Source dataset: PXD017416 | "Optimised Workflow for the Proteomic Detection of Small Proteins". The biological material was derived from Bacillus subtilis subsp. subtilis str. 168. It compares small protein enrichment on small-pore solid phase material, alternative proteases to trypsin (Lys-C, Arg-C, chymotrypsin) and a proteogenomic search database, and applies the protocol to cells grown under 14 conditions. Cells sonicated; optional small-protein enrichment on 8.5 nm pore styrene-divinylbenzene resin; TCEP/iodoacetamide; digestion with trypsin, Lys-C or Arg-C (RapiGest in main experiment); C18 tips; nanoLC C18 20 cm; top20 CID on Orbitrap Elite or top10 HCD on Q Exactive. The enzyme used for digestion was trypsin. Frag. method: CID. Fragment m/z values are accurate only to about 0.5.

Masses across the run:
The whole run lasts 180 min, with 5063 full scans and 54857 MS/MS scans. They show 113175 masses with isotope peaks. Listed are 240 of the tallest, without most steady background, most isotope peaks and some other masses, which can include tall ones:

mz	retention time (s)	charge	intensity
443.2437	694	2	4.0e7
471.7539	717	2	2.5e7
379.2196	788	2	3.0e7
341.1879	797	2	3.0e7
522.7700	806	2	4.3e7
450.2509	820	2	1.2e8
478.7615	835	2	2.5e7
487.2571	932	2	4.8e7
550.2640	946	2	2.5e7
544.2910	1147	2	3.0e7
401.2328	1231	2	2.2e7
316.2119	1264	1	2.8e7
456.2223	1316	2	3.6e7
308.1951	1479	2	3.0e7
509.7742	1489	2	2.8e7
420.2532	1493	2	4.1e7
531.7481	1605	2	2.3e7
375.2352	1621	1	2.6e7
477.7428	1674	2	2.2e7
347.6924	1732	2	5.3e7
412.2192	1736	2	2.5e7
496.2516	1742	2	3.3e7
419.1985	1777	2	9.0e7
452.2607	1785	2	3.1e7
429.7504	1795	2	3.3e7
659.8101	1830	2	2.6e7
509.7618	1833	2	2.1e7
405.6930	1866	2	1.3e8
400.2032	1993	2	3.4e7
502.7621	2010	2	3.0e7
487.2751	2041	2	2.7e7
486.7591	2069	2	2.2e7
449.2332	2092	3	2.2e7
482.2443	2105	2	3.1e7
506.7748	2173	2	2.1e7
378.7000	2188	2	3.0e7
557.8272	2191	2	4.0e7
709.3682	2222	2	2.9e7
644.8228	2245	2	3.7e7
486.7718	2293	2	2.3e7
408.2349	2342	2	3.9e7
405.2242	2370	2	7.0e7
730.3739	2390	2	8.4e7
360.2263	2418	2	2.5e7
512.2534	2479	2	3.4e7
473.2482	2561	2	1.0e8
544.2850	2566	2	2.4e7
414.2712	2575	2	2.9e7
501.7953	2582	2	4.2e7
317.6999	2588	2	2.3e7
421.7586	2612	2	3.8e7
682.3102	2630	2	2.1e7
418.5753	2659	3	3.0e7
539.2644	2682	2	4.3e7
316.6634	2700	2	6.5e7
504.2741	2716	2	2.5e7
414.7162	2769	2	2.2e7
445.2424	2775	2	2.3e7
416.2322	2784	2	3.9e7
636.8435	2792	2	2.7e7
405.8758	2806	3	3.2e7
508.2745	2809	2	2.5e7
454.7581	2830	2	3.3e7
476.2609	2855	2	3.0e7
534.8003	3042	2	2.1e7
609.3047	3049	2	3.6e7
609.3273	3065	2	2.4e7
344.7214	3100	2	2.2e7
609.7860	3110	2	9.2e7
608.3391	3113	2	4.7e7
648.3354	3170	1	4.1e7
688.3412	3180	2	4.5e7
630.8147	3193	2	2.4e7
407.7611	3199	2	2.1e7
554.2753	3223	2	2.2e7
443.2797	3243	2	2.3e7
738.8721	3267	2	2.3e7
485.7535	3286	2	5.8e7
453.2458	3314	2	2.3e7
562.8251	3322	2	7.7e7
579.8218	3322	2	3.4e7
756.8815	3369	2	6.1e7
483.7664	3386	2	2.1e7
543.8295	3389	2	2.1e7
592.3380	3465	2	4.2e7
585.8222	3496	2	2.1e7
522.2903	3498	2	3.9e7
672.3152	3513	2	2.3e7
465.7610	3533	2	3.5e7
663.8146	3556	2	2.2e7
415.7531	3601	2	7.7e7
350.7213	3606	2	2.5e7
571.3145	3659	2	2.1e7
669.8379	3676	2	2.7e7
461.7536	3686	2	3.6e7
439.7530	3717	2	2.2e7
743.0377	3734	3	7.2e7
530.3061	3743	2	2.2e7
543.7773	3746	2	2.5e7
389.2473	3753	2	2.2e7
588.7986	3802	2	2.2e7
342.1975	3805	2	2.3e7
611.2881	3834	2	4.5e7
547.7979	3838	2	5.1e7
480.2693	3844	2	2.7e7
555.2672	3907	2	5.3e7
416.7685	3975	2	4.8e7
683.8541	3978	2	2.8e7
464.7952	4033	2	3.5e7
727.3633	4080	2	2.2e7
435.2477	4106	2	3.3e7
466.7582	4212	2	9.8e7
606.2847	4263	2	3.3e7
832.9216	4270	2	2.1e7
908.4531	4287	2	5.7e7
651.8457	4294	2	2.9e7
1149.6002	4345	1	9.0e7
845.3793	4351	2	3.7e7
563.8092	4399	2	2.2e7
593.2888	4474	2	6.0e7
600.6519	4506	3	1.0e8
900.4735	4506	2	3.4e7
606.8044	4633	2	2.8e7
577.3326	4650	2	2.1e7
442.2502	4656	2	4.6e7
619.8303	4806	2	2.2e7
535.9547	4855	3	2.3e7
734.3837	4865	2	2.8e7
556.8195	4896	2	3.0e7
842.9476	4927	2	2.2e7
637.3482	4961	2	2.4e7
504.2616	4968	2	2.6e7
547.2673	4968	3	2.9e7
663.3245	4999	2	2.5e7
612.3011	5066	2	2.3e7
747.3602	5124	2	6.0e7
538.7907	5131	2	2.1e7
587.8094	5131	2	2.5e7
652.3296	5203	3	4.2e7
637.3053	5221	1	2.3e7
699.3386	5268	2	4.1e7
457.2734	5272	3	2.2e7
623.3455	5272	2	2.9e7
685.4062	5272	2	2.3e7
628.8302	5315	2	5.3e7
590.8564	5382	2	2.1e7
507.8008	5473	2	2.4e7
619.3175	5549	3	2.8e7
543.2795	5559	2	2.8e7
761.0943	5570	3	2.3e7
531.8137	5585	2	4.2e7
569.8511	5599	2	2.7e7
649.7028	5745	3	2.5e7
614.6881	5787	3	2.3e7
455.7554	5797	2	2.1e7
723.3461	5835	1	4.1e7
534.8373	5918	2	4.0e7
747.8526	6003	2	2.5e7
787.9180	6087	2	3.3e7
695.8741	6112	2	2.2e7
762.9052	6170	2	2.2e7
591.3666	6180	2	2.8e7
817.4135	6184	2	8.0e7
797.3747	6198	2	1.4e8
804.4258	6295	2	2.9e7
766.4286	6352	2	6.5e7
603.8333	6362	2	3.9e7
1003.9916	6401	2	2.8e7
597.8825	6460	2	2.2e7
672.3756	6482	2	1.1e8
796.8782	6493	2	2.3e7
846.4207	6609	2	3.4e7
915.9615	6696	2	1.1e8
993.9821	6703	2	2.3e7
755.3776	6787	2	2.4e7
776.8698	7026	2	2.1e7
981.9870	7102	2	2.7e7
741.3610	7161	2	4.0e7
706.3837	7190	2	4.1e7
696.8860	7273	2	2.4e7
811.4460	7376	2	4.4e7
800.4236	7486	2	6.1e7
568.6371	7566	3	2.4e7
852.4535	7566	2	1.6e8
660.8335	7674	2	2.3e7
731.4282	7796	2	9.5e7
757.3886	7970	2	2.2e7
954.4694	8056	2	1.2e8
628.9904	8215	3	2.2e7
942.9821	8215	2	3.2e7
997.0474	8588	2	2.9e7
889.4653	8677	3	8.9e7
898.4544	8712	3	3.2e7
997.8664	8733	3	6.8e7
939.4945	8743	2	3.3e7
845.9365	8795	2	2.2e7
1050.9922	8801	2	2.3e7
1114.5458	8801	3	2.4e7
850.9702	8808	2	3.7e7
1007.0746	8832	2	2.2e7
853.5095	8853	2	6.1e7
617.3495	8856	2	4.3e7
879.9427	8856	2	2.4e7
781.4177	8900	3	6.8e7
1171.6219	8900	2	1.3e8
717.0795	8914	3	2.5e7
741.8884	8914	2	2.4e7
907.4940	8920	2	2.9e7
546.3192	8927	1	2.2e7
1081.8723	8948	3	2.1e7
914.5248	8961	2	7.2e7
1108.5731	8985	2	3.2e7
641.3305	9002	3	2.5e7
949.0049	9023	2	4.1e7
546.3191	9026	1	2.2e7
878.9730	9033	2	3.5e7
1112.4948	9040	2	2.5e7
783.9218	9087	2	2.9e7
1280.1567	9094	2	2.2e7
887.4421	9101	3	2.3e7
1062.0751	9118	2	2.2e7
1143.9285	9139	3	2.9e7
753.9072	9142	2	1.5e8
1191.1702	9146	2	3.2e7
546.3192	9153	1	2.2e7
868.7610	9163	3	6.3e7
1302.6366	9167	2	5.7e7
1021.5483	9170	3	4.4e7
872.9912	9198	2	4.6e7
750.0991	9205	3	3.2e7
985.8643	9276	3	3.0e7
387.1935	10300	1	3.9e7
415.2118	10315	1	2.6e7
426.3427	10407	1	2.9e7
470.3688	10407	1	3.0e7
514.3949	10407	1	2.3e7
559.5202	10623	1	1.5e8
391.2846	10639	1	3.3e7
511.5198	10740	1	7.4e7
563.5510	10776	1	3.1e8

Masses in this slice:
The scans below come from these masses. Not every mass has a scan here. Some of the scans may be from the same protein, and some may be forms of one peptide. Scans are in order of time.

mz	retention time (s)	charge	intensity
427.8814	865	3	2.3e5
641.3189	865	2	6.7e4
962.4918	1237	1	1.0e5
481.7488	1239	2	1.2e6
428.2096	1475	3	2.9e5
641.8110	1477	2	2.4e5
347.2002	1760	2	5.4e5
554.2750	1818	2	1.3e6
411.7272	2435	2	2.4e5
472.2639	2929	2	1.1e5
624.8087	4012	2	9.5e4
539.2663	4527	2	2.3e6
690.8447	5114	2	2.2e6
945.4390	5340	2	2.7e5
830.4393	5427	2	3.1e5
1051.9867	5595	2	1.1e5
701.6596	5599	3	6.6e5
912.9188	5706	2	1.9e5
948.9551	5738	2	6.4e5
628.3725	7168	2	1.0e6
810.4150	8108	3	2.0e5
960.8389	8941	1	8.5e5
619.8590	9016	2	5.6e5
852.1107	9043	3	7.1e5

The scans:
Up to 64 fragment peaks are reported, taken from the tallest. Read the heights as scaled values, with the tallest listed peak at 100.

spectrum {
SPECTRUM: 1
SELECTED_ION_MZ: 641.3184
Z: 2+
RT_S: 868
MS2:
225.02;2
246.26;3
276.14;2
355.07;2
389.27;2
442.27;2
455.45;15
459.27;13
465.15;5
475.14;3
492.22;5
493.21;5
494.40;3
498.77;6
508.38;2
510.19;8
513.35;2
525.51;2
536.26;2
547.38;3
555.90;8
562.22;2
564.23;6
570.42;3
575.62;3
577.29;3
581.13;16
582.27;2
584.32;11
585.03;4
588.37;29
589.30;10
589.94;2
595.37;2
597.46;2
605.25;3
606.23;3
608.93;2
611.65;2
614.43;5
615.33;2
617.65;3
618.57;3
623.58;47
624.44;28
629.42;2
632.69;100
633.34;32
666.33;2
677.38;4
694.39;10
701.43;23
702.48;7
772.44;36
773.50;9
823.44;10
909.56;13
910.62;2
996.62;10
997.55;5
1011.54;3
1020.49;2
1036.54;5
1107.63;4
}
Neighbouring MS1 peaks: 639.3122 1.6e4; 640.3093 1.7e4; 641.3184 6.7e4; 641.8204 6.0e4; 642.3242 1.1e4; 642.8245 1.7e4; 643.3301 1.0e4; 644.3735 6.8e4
Likeliest peptide: NGNSHAIENVAR (99%)
From: Glycine--tRNA ligase beta subunit (glyS, P54381)
Peak annotations: 246.26 is y2 | 442.27 is y4-NH3 | 455.45 is y8++ | 459.27 is y4 | 492.22 is b5-H2O | 493.21 is b5-NH3 | 498.77 is y9++ | 510.19 is b5 | 555.90 is y10++ | 564.23 is b6-NH3 | 570.42 is y5-H2O | 584.32 is y11++ | 588.37 is y5 | 589.30 is y5 isotope | 632.69 is precursor-H2O++ | 677.38 is b7-NH3 | 694.39 is b7 | 701.43 is y6 | 702.48 is y6 isotope | 772.44 is y7 | 773.50 is y7 isotope | 823.44 is b8 | 909.56 is y8 | 910.62 is y8 isotope | 996.62 is y9 | 997.55 is y9 isotope | 1036.54 is b10 | 1107.63 is b11

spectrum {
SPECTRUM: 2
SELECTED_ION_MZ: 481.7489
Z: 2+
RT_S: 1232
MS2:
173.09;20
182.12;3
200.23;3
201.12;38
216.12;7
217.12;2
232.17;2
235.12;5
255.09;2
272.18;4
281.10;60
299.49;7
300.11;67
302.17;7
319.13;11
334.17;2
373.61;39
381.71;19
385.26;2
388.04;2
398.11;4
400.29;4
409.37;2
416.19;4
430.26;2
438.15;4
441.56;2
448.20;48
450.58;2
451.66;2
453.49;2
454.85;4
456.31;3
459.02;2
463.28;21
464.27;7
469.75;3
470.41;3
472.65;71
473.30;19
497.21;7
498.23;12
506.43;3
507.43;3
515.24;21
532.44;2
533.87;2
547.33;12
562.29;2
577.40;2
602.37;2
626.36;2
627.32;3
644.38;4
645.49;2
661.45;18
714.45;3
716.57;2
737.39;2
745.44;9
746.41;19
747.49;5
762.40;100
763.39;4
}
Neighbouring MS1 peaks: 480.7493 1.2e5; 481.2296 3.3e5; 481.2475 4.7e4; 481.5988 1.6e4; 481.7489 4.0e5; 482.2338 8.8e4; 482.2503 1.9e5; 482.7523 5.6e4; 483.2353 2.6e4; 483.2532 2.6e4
Likeliest peptide: SITNVESGR (99%)
From: Glycine--tRNA ligase beta subunit (glyS, P54381)
Peak annotations: 173.09 is a2 | 201.12 is b2 | 232.17 is y2 | 319.13 is y3 | 381.71 is y7++ | 398.11 is b4-H2O | 416.19 is b4 | 430.26 is y4-H2O | 448.20 is y4 | 472.65 is precursor-H2O++ | 497.21 is b5-H2O | 498.23 is b5-NH3 | 515.24 is b5 | 547.33 is y5 | 626.36 is b6-H2O | 627.32 is b6-NH3 | 661.45 is y6 | 745.44 is y7-NH3 | 762.40 is y7 | 763.39 is y7 isotope

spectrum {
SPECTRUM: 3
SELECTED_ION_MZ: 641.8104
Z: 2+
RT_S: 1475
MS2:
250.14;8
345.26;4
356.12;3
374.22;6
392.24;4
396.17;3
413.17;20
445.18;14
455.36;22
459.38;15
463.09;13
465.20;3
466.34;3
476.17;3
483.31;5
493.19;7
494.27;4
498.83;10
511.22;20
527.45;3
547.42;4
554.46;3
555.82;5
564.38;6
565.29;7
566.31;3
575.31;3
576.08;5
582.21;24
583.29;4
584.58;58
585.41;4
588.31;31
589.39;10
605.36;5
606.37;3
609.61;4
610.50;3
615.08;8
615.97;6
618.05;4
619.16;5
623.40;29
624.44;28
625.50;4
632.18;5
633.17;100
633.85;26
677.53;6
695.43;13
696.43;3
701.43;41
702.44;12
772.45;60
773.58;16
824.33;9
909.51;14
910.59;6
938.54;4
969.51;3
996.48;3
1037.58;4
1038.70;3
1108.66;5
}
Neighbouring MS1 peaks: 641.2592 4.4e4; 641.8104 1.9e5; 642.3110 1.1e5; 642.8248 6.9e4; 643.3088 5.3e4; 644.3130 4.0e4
Relative to scan 1, the neutral mass is about 0.98 Da heavier. The peaks in common include scan 1's y6, y7, y8, y8++, y9, y9++, y10++ and y11++.
Likeliest peptide: N[Deamidated]GNSHAIENVAR (98%)
From: Glycine--tRNA ligase beta subunit (glyS, P54381)
Peak annotations: 345.26 is y3 | 356.12 is b4-H2O | 374.22 is b4 | 455.36 is y8++ | 459.38 is y4 | 483.31 is a5 | 493.19 is b5-H2O | 498.83 is y9++ | 511.22 is b5 | 555.82 is y10++ | 565.29 is b6-NH3 | 566.31 is b6-NH3 isotope | 582.21 is b6 | 583.29 is b6 isotope | 584.58 is y11++ | 588.31 is y5 | 589.39 is y5 isotope | 633.17 is precursor-H2O++ | 695.43 is b7 | 696.43 is b7 isotope | 701.43 is y6 | 702.44 is y6 isotope | 772.45 is y7 | 773.58 is y7 isotope | 824.33 is b8 | 909.51 is y8 | 910.59 is y8 isotope | 938.54 is b9 | 996.48 is y9 | 1037.58 is b10 | 1038.70 is b10 isotope | 1108.66 is b11

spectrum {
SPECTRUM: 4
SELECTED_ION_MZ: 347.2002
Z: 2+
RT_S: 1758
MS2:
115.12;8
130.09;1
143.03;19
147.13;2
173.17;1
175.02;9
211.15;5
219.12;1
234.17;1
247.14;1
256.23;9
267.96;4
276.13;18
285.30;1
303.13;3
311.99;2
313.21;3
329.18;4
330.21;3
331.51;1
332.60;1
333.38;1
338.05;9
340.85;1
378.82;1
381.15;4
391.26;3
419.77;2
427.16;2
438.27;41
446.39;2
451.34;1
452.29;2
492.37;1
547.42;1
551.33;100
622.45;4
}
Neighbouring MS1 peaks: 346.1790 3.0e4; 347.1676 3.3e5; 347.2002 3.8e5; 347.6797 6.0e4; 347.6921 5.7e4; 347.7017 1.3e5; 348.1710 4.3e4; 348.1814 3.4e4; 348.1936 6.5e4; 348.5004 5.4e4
Likeliest peptide: AAIGFSK (99%)
From: Glycine--tRNA ligase beta subunit (glyS, P54381)
Peak annotations: 115.12 is a2 | 143.03 is b2 | 234.17 is y2 | 256.23 is b3 | 276.13 is y5++ | 313.21 is b4 | 338.05 is precursor-H2O++ | 381.15 is y3 | 438.27 is y4 | 551.33 is y5 | 622.45 is y6

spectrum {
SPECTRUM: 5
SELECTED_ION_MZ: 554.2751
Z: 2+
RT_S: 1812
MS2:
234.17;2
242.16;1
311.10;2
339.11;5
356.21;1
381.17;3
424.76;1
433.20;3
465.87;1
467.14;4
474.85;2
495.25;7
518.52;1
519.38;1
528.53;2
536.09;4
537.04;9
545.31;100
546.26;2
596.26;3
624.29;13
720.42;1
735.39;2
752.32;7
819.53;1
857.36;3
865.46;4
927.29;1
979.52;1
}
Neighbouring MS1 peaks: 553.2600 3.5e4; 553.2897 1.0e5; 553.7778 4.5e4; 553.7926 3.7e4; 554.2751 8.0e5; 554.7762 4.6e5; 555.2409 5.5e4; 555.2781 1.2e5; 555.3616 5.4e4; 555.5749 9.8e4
Likeliest peptide: QNLQENFSK (99%)
From: Glycine--tRNA ligase beta subunit (glyS, P54381)
Peak annotations: 234.17 is y2 | 339.11 is b3-NH3 | 356.21 is b3 | 381.17 is y3 | 433.20 is y7++ | 467.14 is b4-NH3 | 495.25 is y4 | 545.31 is precursor-H2O++ | 596.26 is b5-NH3 | 624.29 is y5 | 735.39 is y6-NH3 | 752.32 is y6 | 857.36 is b7-NH3 | 865.46 is y7

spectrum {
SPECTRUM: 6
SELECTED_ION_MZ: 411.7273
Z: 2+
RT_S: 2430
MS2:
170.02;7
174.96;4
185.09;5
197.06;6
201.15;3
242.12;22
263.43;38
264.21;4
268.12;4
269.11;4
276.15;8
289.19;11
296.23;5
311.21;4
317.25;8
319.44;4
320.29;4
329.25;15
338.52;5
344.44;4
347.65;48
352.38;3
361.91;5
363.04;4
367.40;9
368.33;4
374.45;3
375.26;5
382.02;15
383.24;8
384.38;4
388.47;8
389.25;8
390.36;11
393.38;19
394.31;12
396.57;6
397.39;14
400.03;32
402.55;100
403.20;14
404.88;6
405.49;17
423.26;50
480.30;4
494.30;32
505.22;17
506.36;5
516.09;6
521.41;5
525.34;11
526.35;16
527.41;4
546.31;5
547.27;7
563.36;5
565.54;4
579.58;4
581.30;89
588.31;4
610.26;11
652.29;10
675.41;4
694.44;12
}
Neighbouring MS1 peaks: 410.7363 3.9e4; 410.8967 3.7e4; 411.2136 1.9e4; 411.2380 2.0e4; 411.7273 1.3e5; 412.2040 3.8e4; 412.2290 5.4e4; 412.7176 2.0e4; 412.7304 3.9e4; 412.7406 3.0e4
Likeliest peptide: GAISAFTR (99%)
From: Uncharacterized oxidoreductase YjdA (yjdA, O31642)
Peak annotations: 242.12 is b3 | 276.15 is y2 | 311.21 is b4-H2O | 329.25 is b4 | 347.65 is y6++ | 402.55 is precursor-H2O++ | 423.26 is y3 | 494.30 is y4 | 547.27 is b6 | 563.36 is y5-H2O | 581.30 is y5 | 694.44 is y6

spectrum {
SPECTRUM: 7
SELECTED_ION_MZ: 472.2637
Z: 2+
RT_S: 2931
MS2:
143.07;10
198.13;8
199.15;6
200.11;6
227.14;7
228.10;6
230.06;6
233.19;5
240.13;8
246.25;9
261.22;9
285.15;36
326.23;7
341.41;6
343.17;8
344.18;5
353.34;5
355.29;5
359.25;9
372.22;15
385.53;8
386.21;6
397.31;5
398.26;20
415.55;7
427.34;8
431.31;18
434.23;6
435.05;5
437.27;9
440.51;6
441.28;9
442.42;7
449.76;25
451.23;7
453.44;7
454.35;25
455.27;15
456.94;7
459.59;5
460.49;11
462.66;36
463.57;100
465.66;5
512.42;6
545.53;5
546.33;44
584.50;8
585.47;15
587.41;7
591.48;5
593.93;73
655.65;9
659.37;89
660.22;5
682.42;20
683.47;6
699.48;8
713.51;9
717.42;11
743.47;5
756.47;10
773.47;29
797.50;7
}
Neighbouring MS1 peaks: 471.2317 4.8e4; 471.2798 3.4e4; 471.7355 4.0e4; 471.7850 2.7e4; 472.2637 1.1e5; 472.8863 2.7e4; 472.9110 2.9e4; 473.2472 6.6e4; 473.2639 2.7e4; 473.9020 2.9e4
Likeliest peptide: [Carbamidomethyl]-LNIDANVK (70%)
From: Glycine--tRNA ligase beta subunit (glyS, P54381), if the peptide is right
Peak annotations: 143.07 is a1 | 246.25 is y2 | 285.15 is b2 | 343.17 is y3-NH3 | 398.26 is b3 | 431.31 is y4 | 463.57 is precursor-H2O++ | 546.33 is y5 | 659.37 is y6 | 660.22 is y6 isotope | 756.47 is y7-NH3 | 773.47 is y7 | 797.50 is b7

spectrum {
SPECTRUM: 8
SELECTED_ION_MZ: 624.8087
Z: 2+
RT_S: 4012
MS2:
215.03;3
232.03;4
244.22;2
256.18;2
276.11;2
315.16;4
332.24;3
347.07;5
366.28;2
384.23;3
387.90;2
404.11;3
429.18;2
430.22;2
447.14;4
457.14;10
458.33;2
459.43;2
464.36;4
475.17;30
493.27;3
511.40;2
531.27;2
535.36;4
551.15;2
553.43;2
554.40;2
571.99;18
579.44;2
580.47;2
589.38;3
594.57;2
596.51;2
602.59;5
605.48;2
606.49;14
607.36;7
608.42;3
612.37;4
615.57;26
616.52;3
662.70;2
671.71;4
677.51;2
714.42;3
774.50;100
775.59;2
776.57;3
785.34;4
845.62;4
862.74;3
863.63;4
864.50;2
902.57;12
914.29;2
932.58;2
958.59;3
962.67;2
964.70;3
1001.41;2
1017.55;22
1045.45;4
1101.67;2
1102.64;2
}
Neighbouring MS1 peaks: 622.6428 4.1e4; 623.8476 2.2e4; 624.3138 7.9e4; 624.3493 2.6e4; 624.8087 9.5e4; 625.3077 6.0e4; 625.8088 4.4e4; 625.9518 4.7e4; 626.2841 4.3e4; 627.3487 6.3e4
Likeliest peptide: not identified

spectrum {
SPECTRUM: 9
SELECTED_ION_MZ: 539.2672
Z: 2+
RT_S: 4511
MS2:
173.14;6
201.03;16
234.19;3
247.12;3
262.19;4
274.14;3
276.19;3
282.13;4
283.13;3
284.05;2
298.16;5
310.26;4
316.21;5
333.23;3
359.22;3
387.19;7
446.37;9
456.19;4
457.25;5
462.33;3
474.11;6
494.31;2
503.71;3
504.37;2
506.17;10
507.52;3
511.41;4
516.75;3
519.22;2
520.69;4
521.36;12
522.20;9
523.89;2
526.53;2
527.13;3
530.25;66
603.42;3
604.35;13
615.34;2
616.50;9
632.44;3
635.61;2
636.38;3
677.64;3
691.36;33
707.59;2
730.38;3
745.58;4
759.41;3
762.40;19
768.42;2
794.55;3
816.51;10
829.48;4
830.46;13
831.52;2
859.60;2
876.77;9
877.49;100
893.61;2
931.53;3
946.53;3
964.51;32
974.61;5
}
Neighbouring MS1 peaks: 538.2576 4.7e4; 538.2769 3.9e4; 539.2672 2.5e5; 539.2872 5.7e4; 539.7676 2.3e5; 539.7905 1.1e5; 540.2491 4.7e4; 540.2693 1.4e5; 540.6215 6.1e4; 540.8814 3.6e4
Likeliest peptide: LSDASFFYK (99%)
From: Glycine--tRNA ligase beta subunit (glyS, P54381)
Peak annotations: 173.14 is a2 | 201.03 is b2 | 298.16 is b3-H2O | 310.26 is y2 | 316.21 is b3 | 359.22 is a4 | 387.19 is b4 | 456.19 is b5-H2O | 457.25 is y3 | 530.25 is precursor-H2O++ | 604.35 is y4 | 691.36 is y5 | 762.40 is y6 | 768.42 is b7 | 877.49 is y7 | 931.53 is b8 | 946.53 is y8-H2O | 964.51 is y8

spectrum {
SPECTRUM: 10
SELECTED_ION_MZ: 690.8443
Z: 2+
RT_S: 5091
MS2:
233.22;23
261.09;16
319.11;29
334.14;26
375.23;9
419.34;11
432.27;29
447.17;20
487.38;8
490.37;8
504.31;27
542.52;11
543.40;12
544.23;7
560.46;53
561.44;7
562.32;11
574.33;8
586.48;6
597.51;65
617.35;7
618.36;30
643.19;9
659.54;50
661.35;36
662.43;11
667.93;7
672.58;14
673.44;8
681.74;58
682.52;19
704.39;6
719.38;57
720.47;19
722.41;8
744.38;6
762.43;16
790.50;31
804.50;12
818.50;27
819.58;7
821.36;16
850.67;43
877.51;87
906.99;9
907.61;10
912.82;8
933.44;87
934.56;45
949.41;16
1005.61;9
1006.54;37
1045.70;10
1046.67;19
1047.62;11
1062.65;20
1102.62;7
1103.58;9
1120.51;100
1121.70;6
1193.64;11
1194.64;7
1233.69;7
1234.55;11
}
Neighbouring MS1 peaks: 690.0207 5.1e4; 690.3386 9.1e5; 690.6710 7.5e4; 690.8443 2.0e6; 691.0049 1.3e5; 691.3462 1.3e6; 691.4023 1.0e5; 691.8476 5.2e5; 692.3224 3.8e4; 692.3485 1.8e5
Likeliest peptide: FLNESMVQLGDK (99%)
From: Glycine--tRNA ligase beta subunit (glyS, P54381)
Peak annotations: 233.22 is a2 | 261.09 is b2 | 319.11 is y3 | 375.23 is b3 | 432.27 is y4 | 487.38 is b4-NH3 | 504.31 is b4 | 543.40 is y5-NH3 | 560.46 is y5 | 561.44 is y5 isotope | 574.33 is b5-NH3 | 617.35 is y11++ | 659.54 is y6 | 681.74 is precursor-H2O++ | 704.39 is b6-H2O | 722.41 is b6 | 790.50 is y7 | 804.50 is b7-NH3 | 821.36 is b7 | 877.51 is y8 | 949.41 is b8 | 1006.54 is y9 | 1062.65 is b9 | 1103.58 is y10-NH3 | 1120.51 is y10 | 1121.70 is y10 isotope | 1233.69 is y11 | 1234.55 is b11

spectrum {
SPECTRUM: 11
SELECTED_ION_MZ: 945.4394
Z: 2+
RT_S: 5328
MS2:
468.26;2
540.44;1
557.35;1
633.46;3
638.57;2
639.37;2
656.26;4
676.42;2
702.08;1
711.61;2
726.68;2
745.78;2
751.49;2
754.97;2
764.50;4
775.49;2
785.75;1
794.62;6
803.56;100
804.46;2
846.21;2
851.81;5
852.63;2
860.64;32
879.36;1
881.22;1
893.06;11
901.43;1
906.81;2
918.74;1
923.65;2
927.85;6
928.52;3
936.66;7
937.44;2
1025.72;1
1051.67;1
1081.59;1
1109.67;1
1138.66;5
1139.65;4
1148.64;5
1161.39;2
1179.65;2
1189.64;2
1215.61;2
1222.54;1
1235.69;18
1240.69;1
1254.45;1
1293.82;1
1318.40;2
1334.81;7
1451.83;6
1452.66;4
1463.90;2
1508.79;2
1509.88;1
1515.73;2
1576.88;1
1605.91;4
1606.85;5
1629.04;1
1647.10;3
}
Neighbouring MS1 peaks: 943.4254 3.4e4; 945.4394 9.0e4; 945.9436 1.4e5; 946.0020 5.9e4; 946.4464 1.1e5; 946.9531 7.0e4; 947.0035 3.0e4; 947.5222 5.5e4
Likeliest peptide: AVNPGPTDSTWMTDEIR (99%)
From: Uncharacterized oxidoreductase YjdA (yjdA, O31642)
Peak annotations: 633.46 is y5 | 726.68 is y12++ | 754.97 is y13++ | 764.50 is y6 | 794.62 is y14-H2O++ | 803.56 is y14++ | 860.64 is y15++ | 936.66 is precursor-H2O++ | 1138.66 is y9 | 1139.65 is y9 isotope | 1235.69 is y10-H2O | 1451.83 is y12 | 1452.66 is y12 isotope | 1605.91 is y14 | 1606.85 is y14 isotope

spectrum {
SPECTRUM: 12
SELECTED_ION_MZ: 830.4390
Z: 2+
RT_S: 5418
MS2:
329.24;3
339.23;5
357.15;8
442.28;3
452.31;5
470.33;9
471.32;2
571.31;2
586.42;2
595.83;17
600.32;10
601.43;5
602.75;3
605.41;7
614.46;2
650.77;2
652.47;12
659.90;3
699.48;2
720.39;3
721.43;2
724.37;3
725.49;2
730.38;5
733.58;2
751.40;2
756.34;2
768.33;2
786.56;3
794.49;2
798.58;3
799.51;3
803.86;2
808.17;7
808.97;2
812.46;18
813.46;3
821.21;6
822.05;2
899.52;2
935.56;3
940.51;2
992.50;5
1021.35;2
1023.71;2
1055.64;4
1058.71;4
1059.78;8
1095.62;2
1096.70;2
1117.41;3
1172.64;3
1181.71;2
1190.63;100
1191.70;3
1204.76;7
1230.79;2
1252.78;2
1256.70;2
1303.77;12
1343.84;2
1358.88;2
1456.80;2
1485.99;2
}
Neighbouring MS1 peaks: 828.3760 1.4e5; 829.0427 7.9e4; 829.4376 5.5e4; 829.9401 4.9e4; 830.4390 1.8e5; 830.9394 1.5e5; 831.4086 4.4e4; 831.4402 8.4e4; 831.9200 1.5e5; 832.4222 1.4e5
Likeliest peptide: SIGVIPTGSQDPYGLR (99%)
From: Glycine--tRNA ligase beta subunit (glyS, P54381)
Peak annotations: 329.24 is a4 | 339.23 is b4-H2O | 357.15 is b4 | 442.28 is a5 | 452.31 is b5-H2O | 470.33 is b5 | 471.32 is b5 isotope | 595.83 is y11++ | 605.41 is y5 | 652.47 is y12++ | 720.39 is y6 | 721.43 is y6 isotope | 725.49 is b8 | 730.38 is y14++ | 794.49 is b9-H2O | 812.46 is b9 | 813.46 is b9 isotope | 935.56 is y8 | 940.51 is b10 | 992.50 is y9 | 1055.64 is b11 | 1172.64 is y11-H2O | 1190.63 is y11 | 1191.70 is y11 isotope | 1303.77 is y12

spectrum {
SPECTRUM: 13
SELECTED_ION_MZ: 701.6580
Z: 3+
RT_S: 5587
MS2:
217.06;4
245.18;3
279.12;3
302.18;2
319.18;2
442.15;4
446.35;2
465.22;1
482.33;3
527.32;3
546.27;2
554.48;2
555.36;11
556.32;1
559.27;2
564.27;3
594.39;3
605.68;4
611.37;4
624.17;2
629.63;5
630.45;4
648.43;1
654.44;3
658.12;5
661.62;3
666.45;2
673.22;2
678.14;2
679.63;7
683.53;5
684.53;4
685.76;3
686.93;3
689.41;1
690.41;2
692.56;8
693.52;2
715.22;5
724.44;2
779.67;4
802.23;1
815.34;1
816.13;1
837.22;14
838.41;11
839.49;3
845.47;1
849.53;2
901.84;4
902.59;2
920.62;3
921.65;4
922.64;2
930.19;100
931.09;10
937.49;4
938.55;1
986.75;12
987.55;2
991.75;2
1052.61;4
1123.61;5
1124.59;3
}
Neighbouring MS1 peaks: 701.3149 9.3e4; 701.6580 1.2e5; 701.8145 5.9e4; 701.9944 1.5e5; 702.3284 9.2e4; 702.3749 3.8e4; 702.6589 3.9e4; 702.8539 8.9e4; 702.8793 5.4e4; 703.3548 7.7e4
Likeliest peptide: MLGEDEAVAAAVNEHYMPR (99%)
From: Glycine--tRNA ligase beta subunit (glyS, P54381)
Peak annotations: 217.06 is a2 | 245.18 is b2 | 594.39 is y10++ | 679.63 is y12++ | 779.67 is y14++ | 837.22 is y15++ | 930.19 is y17++ | 986.75 is y18++

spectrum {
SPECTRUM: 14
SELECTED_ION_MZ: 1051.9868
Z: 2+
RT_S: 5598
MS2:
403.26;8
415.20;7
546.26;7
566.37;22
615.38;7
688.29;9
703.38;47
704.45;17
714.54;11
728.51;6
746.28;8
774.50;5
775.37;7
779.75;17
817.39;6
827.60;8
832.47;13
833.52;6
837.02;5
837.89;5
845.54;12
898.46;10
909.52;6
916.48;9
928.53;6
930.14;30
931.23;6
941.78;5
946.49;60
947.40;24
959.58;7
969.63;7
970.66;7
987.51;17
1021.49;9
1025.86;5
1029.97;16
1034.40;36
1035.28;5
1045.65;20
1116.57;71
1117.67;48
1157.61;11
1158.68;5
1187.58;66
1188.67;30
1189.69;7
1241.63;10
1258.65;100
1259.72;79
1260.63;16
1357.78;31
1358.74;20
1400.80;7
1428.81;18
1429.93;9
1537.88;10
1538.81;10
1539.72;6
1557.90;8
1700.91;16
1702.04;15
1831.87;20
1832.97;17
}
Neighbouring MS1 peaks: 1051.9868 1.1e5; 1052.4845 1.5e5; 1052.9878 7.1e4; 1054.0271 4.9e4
The same neutral mass as scan 13, in a different charge state and at about the same time. The peaks in common include that scan's y14++, y15++ and y17++.
Likeliest peptide: MLGEDEAVAAAVNEHYMPR (99%)
From: Glycine--tRNA ligase beta subunit (glyS, P54381)
Peak annotations: 546.26 is b5 | 566.37 is y4 | 703.38 is y5 | 704.45 is y5 isotope | 728.51 is b7-H2O | 746.28 is b7 | 779.75 is y14++ | 817.39 is a8 | 832.47 is y6 | 833.52 is y6 isotope | 837.02 is y15++ | 845.54 is b8 | 898.46 is b9-H2O | 916.48 is b9 | 928.53 is y7-H2O | 930.14 is y17++ | 946.49 is y7 | 947.40 is y7 isotope | 959.58 is a10 | 969.63 is b10-H2O | 987.51 is b10 | 1045.65 is y8 | 1116.57 is y9 | 1117.67 is y9 isotope | 1157.61 is b12 | 1158.68 is b12 isotope | 1187.58 is y10 | 1188.67 is y10 isotope | 1241.63 is y11-NH3 | 1258.65 is y11 | 1259.72 is y11 isotope | 1357.78 is y12 | 1358.74 is y12 isotope | 1400.80 is b14 | 1428.81 is y13 | 1429.93 is y13 isotope | 1537.88 is b15 | 1538.81 is b15 isotope | 1557.90 is y14 | 1700.91 is b16 | 1702.04 is b16 isotope | 1831.87 is b17 | 1832.97 is b17 isotope

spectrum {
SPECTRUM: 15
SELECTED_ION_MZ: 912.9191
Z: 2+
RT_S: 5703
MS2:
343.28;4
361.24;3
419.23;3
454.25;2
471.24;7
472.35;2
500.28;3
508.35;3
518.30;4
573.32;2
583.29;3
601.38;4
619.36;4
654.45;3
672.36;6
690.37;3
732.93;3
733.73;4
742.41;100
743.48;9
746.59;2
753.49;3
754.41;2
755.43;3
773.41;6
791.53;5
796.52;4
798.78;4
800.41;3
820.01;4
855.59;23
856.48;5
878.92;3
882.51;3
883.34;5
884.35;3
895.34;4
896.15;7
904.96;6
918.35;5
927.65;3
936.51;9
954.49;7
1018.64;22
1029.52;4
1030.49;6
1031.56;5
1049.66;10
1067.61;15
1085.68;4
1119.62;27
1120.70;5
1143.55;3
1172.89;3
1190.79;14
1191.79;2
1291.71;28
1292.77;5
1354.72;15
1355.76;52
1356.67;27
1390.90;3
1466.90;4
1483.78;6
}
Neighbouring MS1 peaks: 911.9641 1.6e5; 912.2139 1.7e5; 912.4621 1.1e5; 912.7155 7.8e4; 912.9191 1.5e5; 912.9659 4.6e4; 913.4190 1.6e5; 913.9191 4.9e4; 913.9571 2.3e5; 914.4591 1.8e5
Likeliest peptide: [Carbamidomethyl]-GDIQPDLFENEYEAK (35%)
From: Glycine--tRNA ligase beta subunit (glyS, P54381), if the peptide is right
Peak annotations: 343.28 is b3 | 454.25 is b4-NH3 | 471.24 is b4 | 472.35 is b4 isotope | 753.49 is y6 | 796.52 is b7 | 882.51 is y7 | 1029.52 is y8 | 1354.72 is y11

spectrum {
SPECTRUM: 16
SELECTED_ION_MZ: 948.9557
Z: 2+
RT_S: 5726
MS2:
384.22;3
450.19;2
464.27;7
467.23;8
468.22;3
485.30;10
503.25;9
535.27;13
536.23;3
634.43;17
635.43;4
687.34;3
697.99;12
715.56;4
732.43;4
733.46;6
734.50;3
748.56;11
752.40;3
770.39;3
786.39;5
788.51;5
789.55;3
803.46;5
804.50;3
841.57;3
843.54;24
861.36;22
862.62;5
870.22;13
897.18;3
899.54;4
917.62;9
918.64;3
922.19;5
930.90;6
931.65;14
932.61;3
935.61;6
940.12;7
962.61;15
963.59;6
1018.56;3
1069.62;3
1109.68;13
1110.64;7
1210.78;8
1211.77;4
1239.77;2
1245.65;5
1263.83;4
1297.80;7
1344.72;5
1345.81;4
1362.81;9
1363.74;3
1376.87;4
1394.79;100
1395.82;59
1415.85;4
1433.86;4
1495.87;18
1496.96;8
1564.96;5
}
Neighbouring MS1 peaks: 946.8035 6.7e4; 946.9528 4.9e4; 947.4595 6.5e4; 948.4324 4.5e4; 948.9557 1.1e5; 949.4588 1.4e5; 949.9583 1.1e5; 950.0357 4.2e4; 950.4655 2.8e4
Likeliest peptide: SAGGETPSTFTGAVVAMADK (99%)
From: Glycine--tRNA ligase beta subunit (glyS, P54381)
Peak annotations: 384.22 is b5-H2O | 464.27 is y4 | 485.30 is b6-H2O | 503.25 is b6 | 535.27 is y5 | 536.23 is y5 isotope | 634.43 is y6 | 635.43 is y6 isotope | 687.34 is b8 | 697.99 is y14++ | 715.56 is y7-H2O | 733.46 is y7 | 734.50 is y7 isotope | 748.56 is y15++ | 770.39 is b9-H2O | 788.51 is b9 | 789.55 is b9 isotope | 841.57 is y17++ | 843.54 is y9-H2O | 861.36 is y9 | 870.22 is y18++ | 917.62 is b10-H2O | 918.64 is b10-H2O isotope | 935.61 is b10 | 940.12 is precursor-H2O++ | 962.61 is y10 | 963.59 is y10 isotope | 1018.56 is b11-H2O | 1109.68 is y11 | 1110.64 is y11 isotope | 1210.78 is y12 | 1211.77 is y12 isotope | 1245.65 is b14-H2O | 1263.83 is b14 | 1297.80 is y13 | 1344.72 is b15-H2O | 1345.81 is b15-H2O isotope | 1362.81 is b15 | 1363.74 is b15 isotope | 1376.87 is y14-H2O | 1394.79 is y14 | 1395.82 is y14 isotope | 1415.85 is b16-H2O | 1433.86 is b16 | 1495.87 is y15 | 1496.96 is y15 isotope | 1564.96 is b17

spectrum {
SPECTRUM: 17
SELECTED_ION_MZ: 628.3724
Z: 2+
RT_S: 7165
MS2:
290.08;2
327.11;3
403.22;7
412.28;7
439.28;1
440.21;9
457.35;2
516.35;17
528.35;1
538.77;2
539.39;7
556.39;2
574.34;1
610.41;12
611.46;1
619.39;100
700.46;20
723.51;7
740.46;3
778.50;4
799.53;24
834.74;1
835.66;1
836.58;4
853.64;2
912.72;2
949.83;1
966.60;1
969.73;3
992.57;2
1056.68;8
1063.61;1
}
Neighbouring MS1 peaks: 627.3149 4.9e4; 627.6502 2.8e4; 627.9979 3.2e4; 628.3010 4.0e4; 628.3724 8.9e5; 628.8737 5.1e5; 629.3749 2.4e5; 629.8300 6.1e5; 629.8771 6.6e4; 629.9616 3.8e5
Likeliest peptide: QASGIVAILLDR (99%)
From: Glycine--tRNA ligase beta subunit (glyS, P54381)
Peak annotations: 290.08 is y2 | 327.11 is b4-NH3 | 403.22 is y3 | 439.28 is b5-H2O | 440.21 is b5-NH3 | 457.35 is b5 | 516.35 is y4 | 539.39 is b6-NH3 | 556.39 is b6 | 610.41 is b7-NH3 | 619.39 is precursor-H2O++ | 700.46 is y6 | 723.51 is b8-NH3 | 740.46 is b8 | 799.53 is y7 | 836.58 is b9-NH3 | 853.64 is b9 | 966.60 is b10 | 969.73 is y9 | 1056.68 is y10 | 1063.61 is b11-H2O

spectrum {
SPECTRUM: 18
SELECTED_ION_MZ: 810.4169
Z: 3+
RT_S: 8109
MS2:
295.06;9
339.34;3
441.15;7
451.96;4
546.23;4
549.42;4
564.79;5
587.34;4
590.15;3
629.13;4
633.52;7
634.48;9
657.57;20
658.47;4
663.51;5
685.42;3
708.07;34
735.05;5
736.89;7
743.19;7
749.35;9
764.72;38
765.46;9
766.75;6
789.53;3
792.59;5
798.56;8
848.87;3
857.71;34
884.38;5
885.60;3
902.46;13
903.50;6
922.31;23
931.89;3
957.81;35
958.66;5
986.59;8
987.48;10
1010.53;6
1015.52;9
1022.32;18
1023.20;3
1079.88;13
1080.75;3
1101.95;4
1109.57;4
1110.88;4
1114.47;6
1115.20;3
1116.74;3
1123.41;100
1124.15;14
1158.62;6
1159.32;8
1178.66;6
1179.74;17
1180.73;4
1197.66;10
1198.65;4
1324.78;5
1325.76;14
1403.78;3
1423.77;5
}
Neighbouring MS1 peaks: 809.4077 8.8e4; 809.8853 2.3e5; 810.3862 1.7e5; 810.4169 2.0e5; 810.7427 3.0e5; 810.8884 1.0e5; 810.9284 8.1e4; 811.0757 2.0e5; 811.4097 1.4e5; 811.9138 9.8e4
Likeliest peptide: LASDEAEWITGQIIHSEGGFIR (90%)
From: Uncharacterized oxidoreductase YjdA (yjdA, O31642)
Peak annotations: 549.42 is y5 | 587.34 is b6 | 629.13 is y11++ | 657.57 is y12++ | 708.07 is y13++ or b13++ | 749.35 is y20+++ | 764.72 is y14++ or b14++ | 765.46 is y7 | 857.71 is y15++ | 902.46 is y8 or b8 | 922.31 is y16++ | 957.81 is y17++ | 987.48 is a9 | 1015.52 is b9 or y9 | 1022.32 is y18++ | 1079.88 is y19++ | 1123.41 is y20++ | 1158.62 is y21++

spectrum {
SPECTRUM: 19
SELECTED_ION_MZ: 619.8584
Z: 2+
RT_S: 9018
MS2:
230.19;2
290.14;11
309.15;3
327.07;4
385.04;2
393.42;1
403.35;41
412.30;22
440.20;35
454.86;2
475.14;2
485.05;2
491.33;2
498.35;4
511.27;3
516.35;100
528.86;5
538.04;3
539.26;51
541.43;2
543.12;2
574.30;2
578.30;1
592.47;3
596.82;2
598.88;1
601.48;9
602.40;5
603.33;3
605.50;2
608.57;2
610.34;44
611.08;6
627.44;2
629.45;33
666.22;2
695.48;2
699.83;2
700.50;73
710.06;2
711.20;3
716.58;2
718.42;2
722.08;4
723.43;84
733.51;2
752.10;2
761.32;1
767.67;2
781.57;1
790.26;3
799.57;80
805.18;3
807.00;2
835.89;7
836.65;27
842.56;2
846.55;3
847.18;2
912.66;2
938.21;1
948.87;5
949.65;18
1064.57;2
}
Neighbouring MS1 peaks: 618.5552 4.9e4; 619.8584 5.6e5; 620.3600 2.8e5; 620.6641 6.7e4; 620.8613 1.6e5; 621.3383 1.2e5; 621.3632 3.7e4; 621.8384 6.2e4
Relative to scan 17, this peptide measures about 17.03 Da lighter. Shared peaks include scan 17's y2, y3, y4, y6 and y7. Shifted by that mass: that scan's b5 to 440.20, b6 to 539.26, b8 to 723.43, b9 to 836.65, b10 to 949.65.
Likeliest peptide: [Gln->pyro-Glu]-QASGIVAILLDR (99%)
From: Glycine--tRNA ligase beta subunit (glyS, P54381)
Peak annotations: 290.14 is y2 | 309.15 is b4-H2O | 327.07 is b4 | 403.35 is y3 | 412.30 is a5 | 440.20 is b5 | 498.35 is y4-H2O | 511.27 is a6 | 516.35 is y4 | 528.86 is y10++ | 539.26 is b6 | 592.47 is b7-H2O | 610.34 is b7 | 611.08 is precursor-H2O++ | 629.45 is y5 | 700.50 is y6 | 723.43 is b8 | 799.57 is y7 | 836.65 is b9 | 912.66 is y8 | 949.65 is b10

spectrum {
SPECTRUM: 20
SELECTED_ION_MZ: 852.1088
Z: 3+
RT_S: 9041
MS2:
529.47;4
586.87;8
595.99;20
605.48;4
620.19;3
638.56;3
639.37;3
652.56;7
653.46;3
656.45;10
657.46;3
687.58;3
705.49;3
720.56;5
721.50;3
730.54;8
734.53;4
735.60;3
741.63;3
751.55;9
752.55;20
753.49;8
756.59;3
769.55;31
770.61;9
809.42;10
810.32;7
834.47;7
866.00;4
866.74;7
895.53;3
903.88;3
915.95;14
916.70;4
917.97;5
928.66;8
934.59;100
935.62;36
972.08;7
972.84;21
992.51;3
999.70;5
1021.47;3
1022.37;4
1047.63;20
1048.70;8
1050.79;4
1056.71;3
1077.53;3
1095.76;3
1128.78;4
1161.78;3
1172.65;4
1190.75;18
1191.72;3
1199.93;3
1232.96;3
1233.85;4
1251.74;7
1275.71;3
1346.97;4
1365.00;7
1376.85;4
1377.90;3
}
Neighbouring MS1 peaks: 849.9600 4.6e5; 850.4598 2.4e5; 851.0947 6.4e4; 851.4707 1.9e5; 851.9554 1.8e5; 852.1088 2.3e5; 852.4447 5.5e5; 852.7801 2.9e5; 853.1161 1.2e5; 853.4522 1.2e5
Relative to scan 12, this peptide measures about 894.44 Da heavier. Shared peaks include that scan's y5, y9, y11, y11++ and y12++. Moved by the same mass: that scan's b4 to 1251.74 (b12 here), b5 to 1365.00 (b13 here).
Likeliest peptide: LDTIASFFSIGVIPTGSQDPYGLR (90%)
From: Glycine--tRNA ligase beta subunit (glyS, P54381)
Peak annotations: 595.99 is y11++ | 605.48 is y5 | 652.56 is y12++ | 895.53 is b8 | 992.51 is y9 | 1047.63 is y20-H2O++ | 1056.71 is y20++ | 1095.76 is b10 | 1172.65 is y11-H2O | 1190.75 is y11 | 1191.72 is y11 isotope | 1251.74 is b12 | 1365.00 is b13

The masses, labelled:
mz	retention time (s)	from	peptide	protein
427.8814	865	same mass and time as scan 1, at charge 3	NGNSHAIENVAR	glyS
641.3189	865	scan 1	NGNSHAIENVAR	glyS
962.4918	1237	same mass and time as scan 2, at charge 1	SITNVESGR	glyS
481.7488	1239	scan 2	SITNVESGR	glyS
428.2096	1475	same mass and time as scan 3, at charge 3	N[Deamidated]GNSHAIENVAR	glyS
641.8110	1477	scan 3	N[Deamidated]GNSHAIENVAR	glyS
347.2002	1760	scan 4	AAIGFSK	glyS
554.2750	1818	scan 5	QNLQENFSK	glyS
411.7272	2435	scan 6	GAISAFTR	yjdA
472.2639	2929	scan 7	[Carbamidomethyl]-LNIDANVK (uncertain)	glyS, if the peptide is right
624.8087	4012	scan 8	no label	-
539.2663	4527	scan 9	LSDASFFYK	glyS
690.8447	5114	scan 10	FLNESMVQLGDK	glyS
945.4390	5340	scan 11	AVNPGPTDSTWMTDEIR	yjdA
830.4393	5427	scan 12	SIGVIPTGSQDPYGLR	glyS
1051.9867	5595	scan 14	MLGEDEAVAAAVNEHYMPR	glyS
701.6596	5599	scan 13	MLGEDEAVAAAVNEHYMPR	glyS
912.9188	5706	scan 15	[Carbamidomethyl]-GDIQPDLFENEYEAK (only a guess)	glyS, if the peptide is right
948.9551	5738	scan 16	SAGGETPSTFTGAVVAMADK	glyS
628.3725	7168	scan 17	QASGIVAILLDR	glyS
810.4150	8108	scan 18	LASDEAEWITGQIIHSEGGFIR	yjdA
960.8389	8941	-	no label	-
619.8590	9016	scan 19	[Gln->pyro-Glu]-QASGIVAILLDR	glyS
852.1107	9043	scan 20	LDTIASFFSIGVIPTGSQDPYGLR	glyS

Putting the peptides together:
- Scans 1, 2, 3, 4, 5, 9, 10, 12, 13, 14, 16, 17, 19 and 20: 11 peptides of Glycine--tRNA ligase beta subunit (glyS, P54381). These scans cover residues 19-30, 90-96, 175-183, 303-314, 324-332, 419-481, 483-494 and 611-619 of its 679 residues. Scans 7 and 15 may belong here too.
- Scans 6, 11 and 18: 3 peptides of Uncharacterized oxidoreductase YjdA (yjdA, O31642). These scans cover residues 166-173, 188-204 and 229-250 of its 251 residues.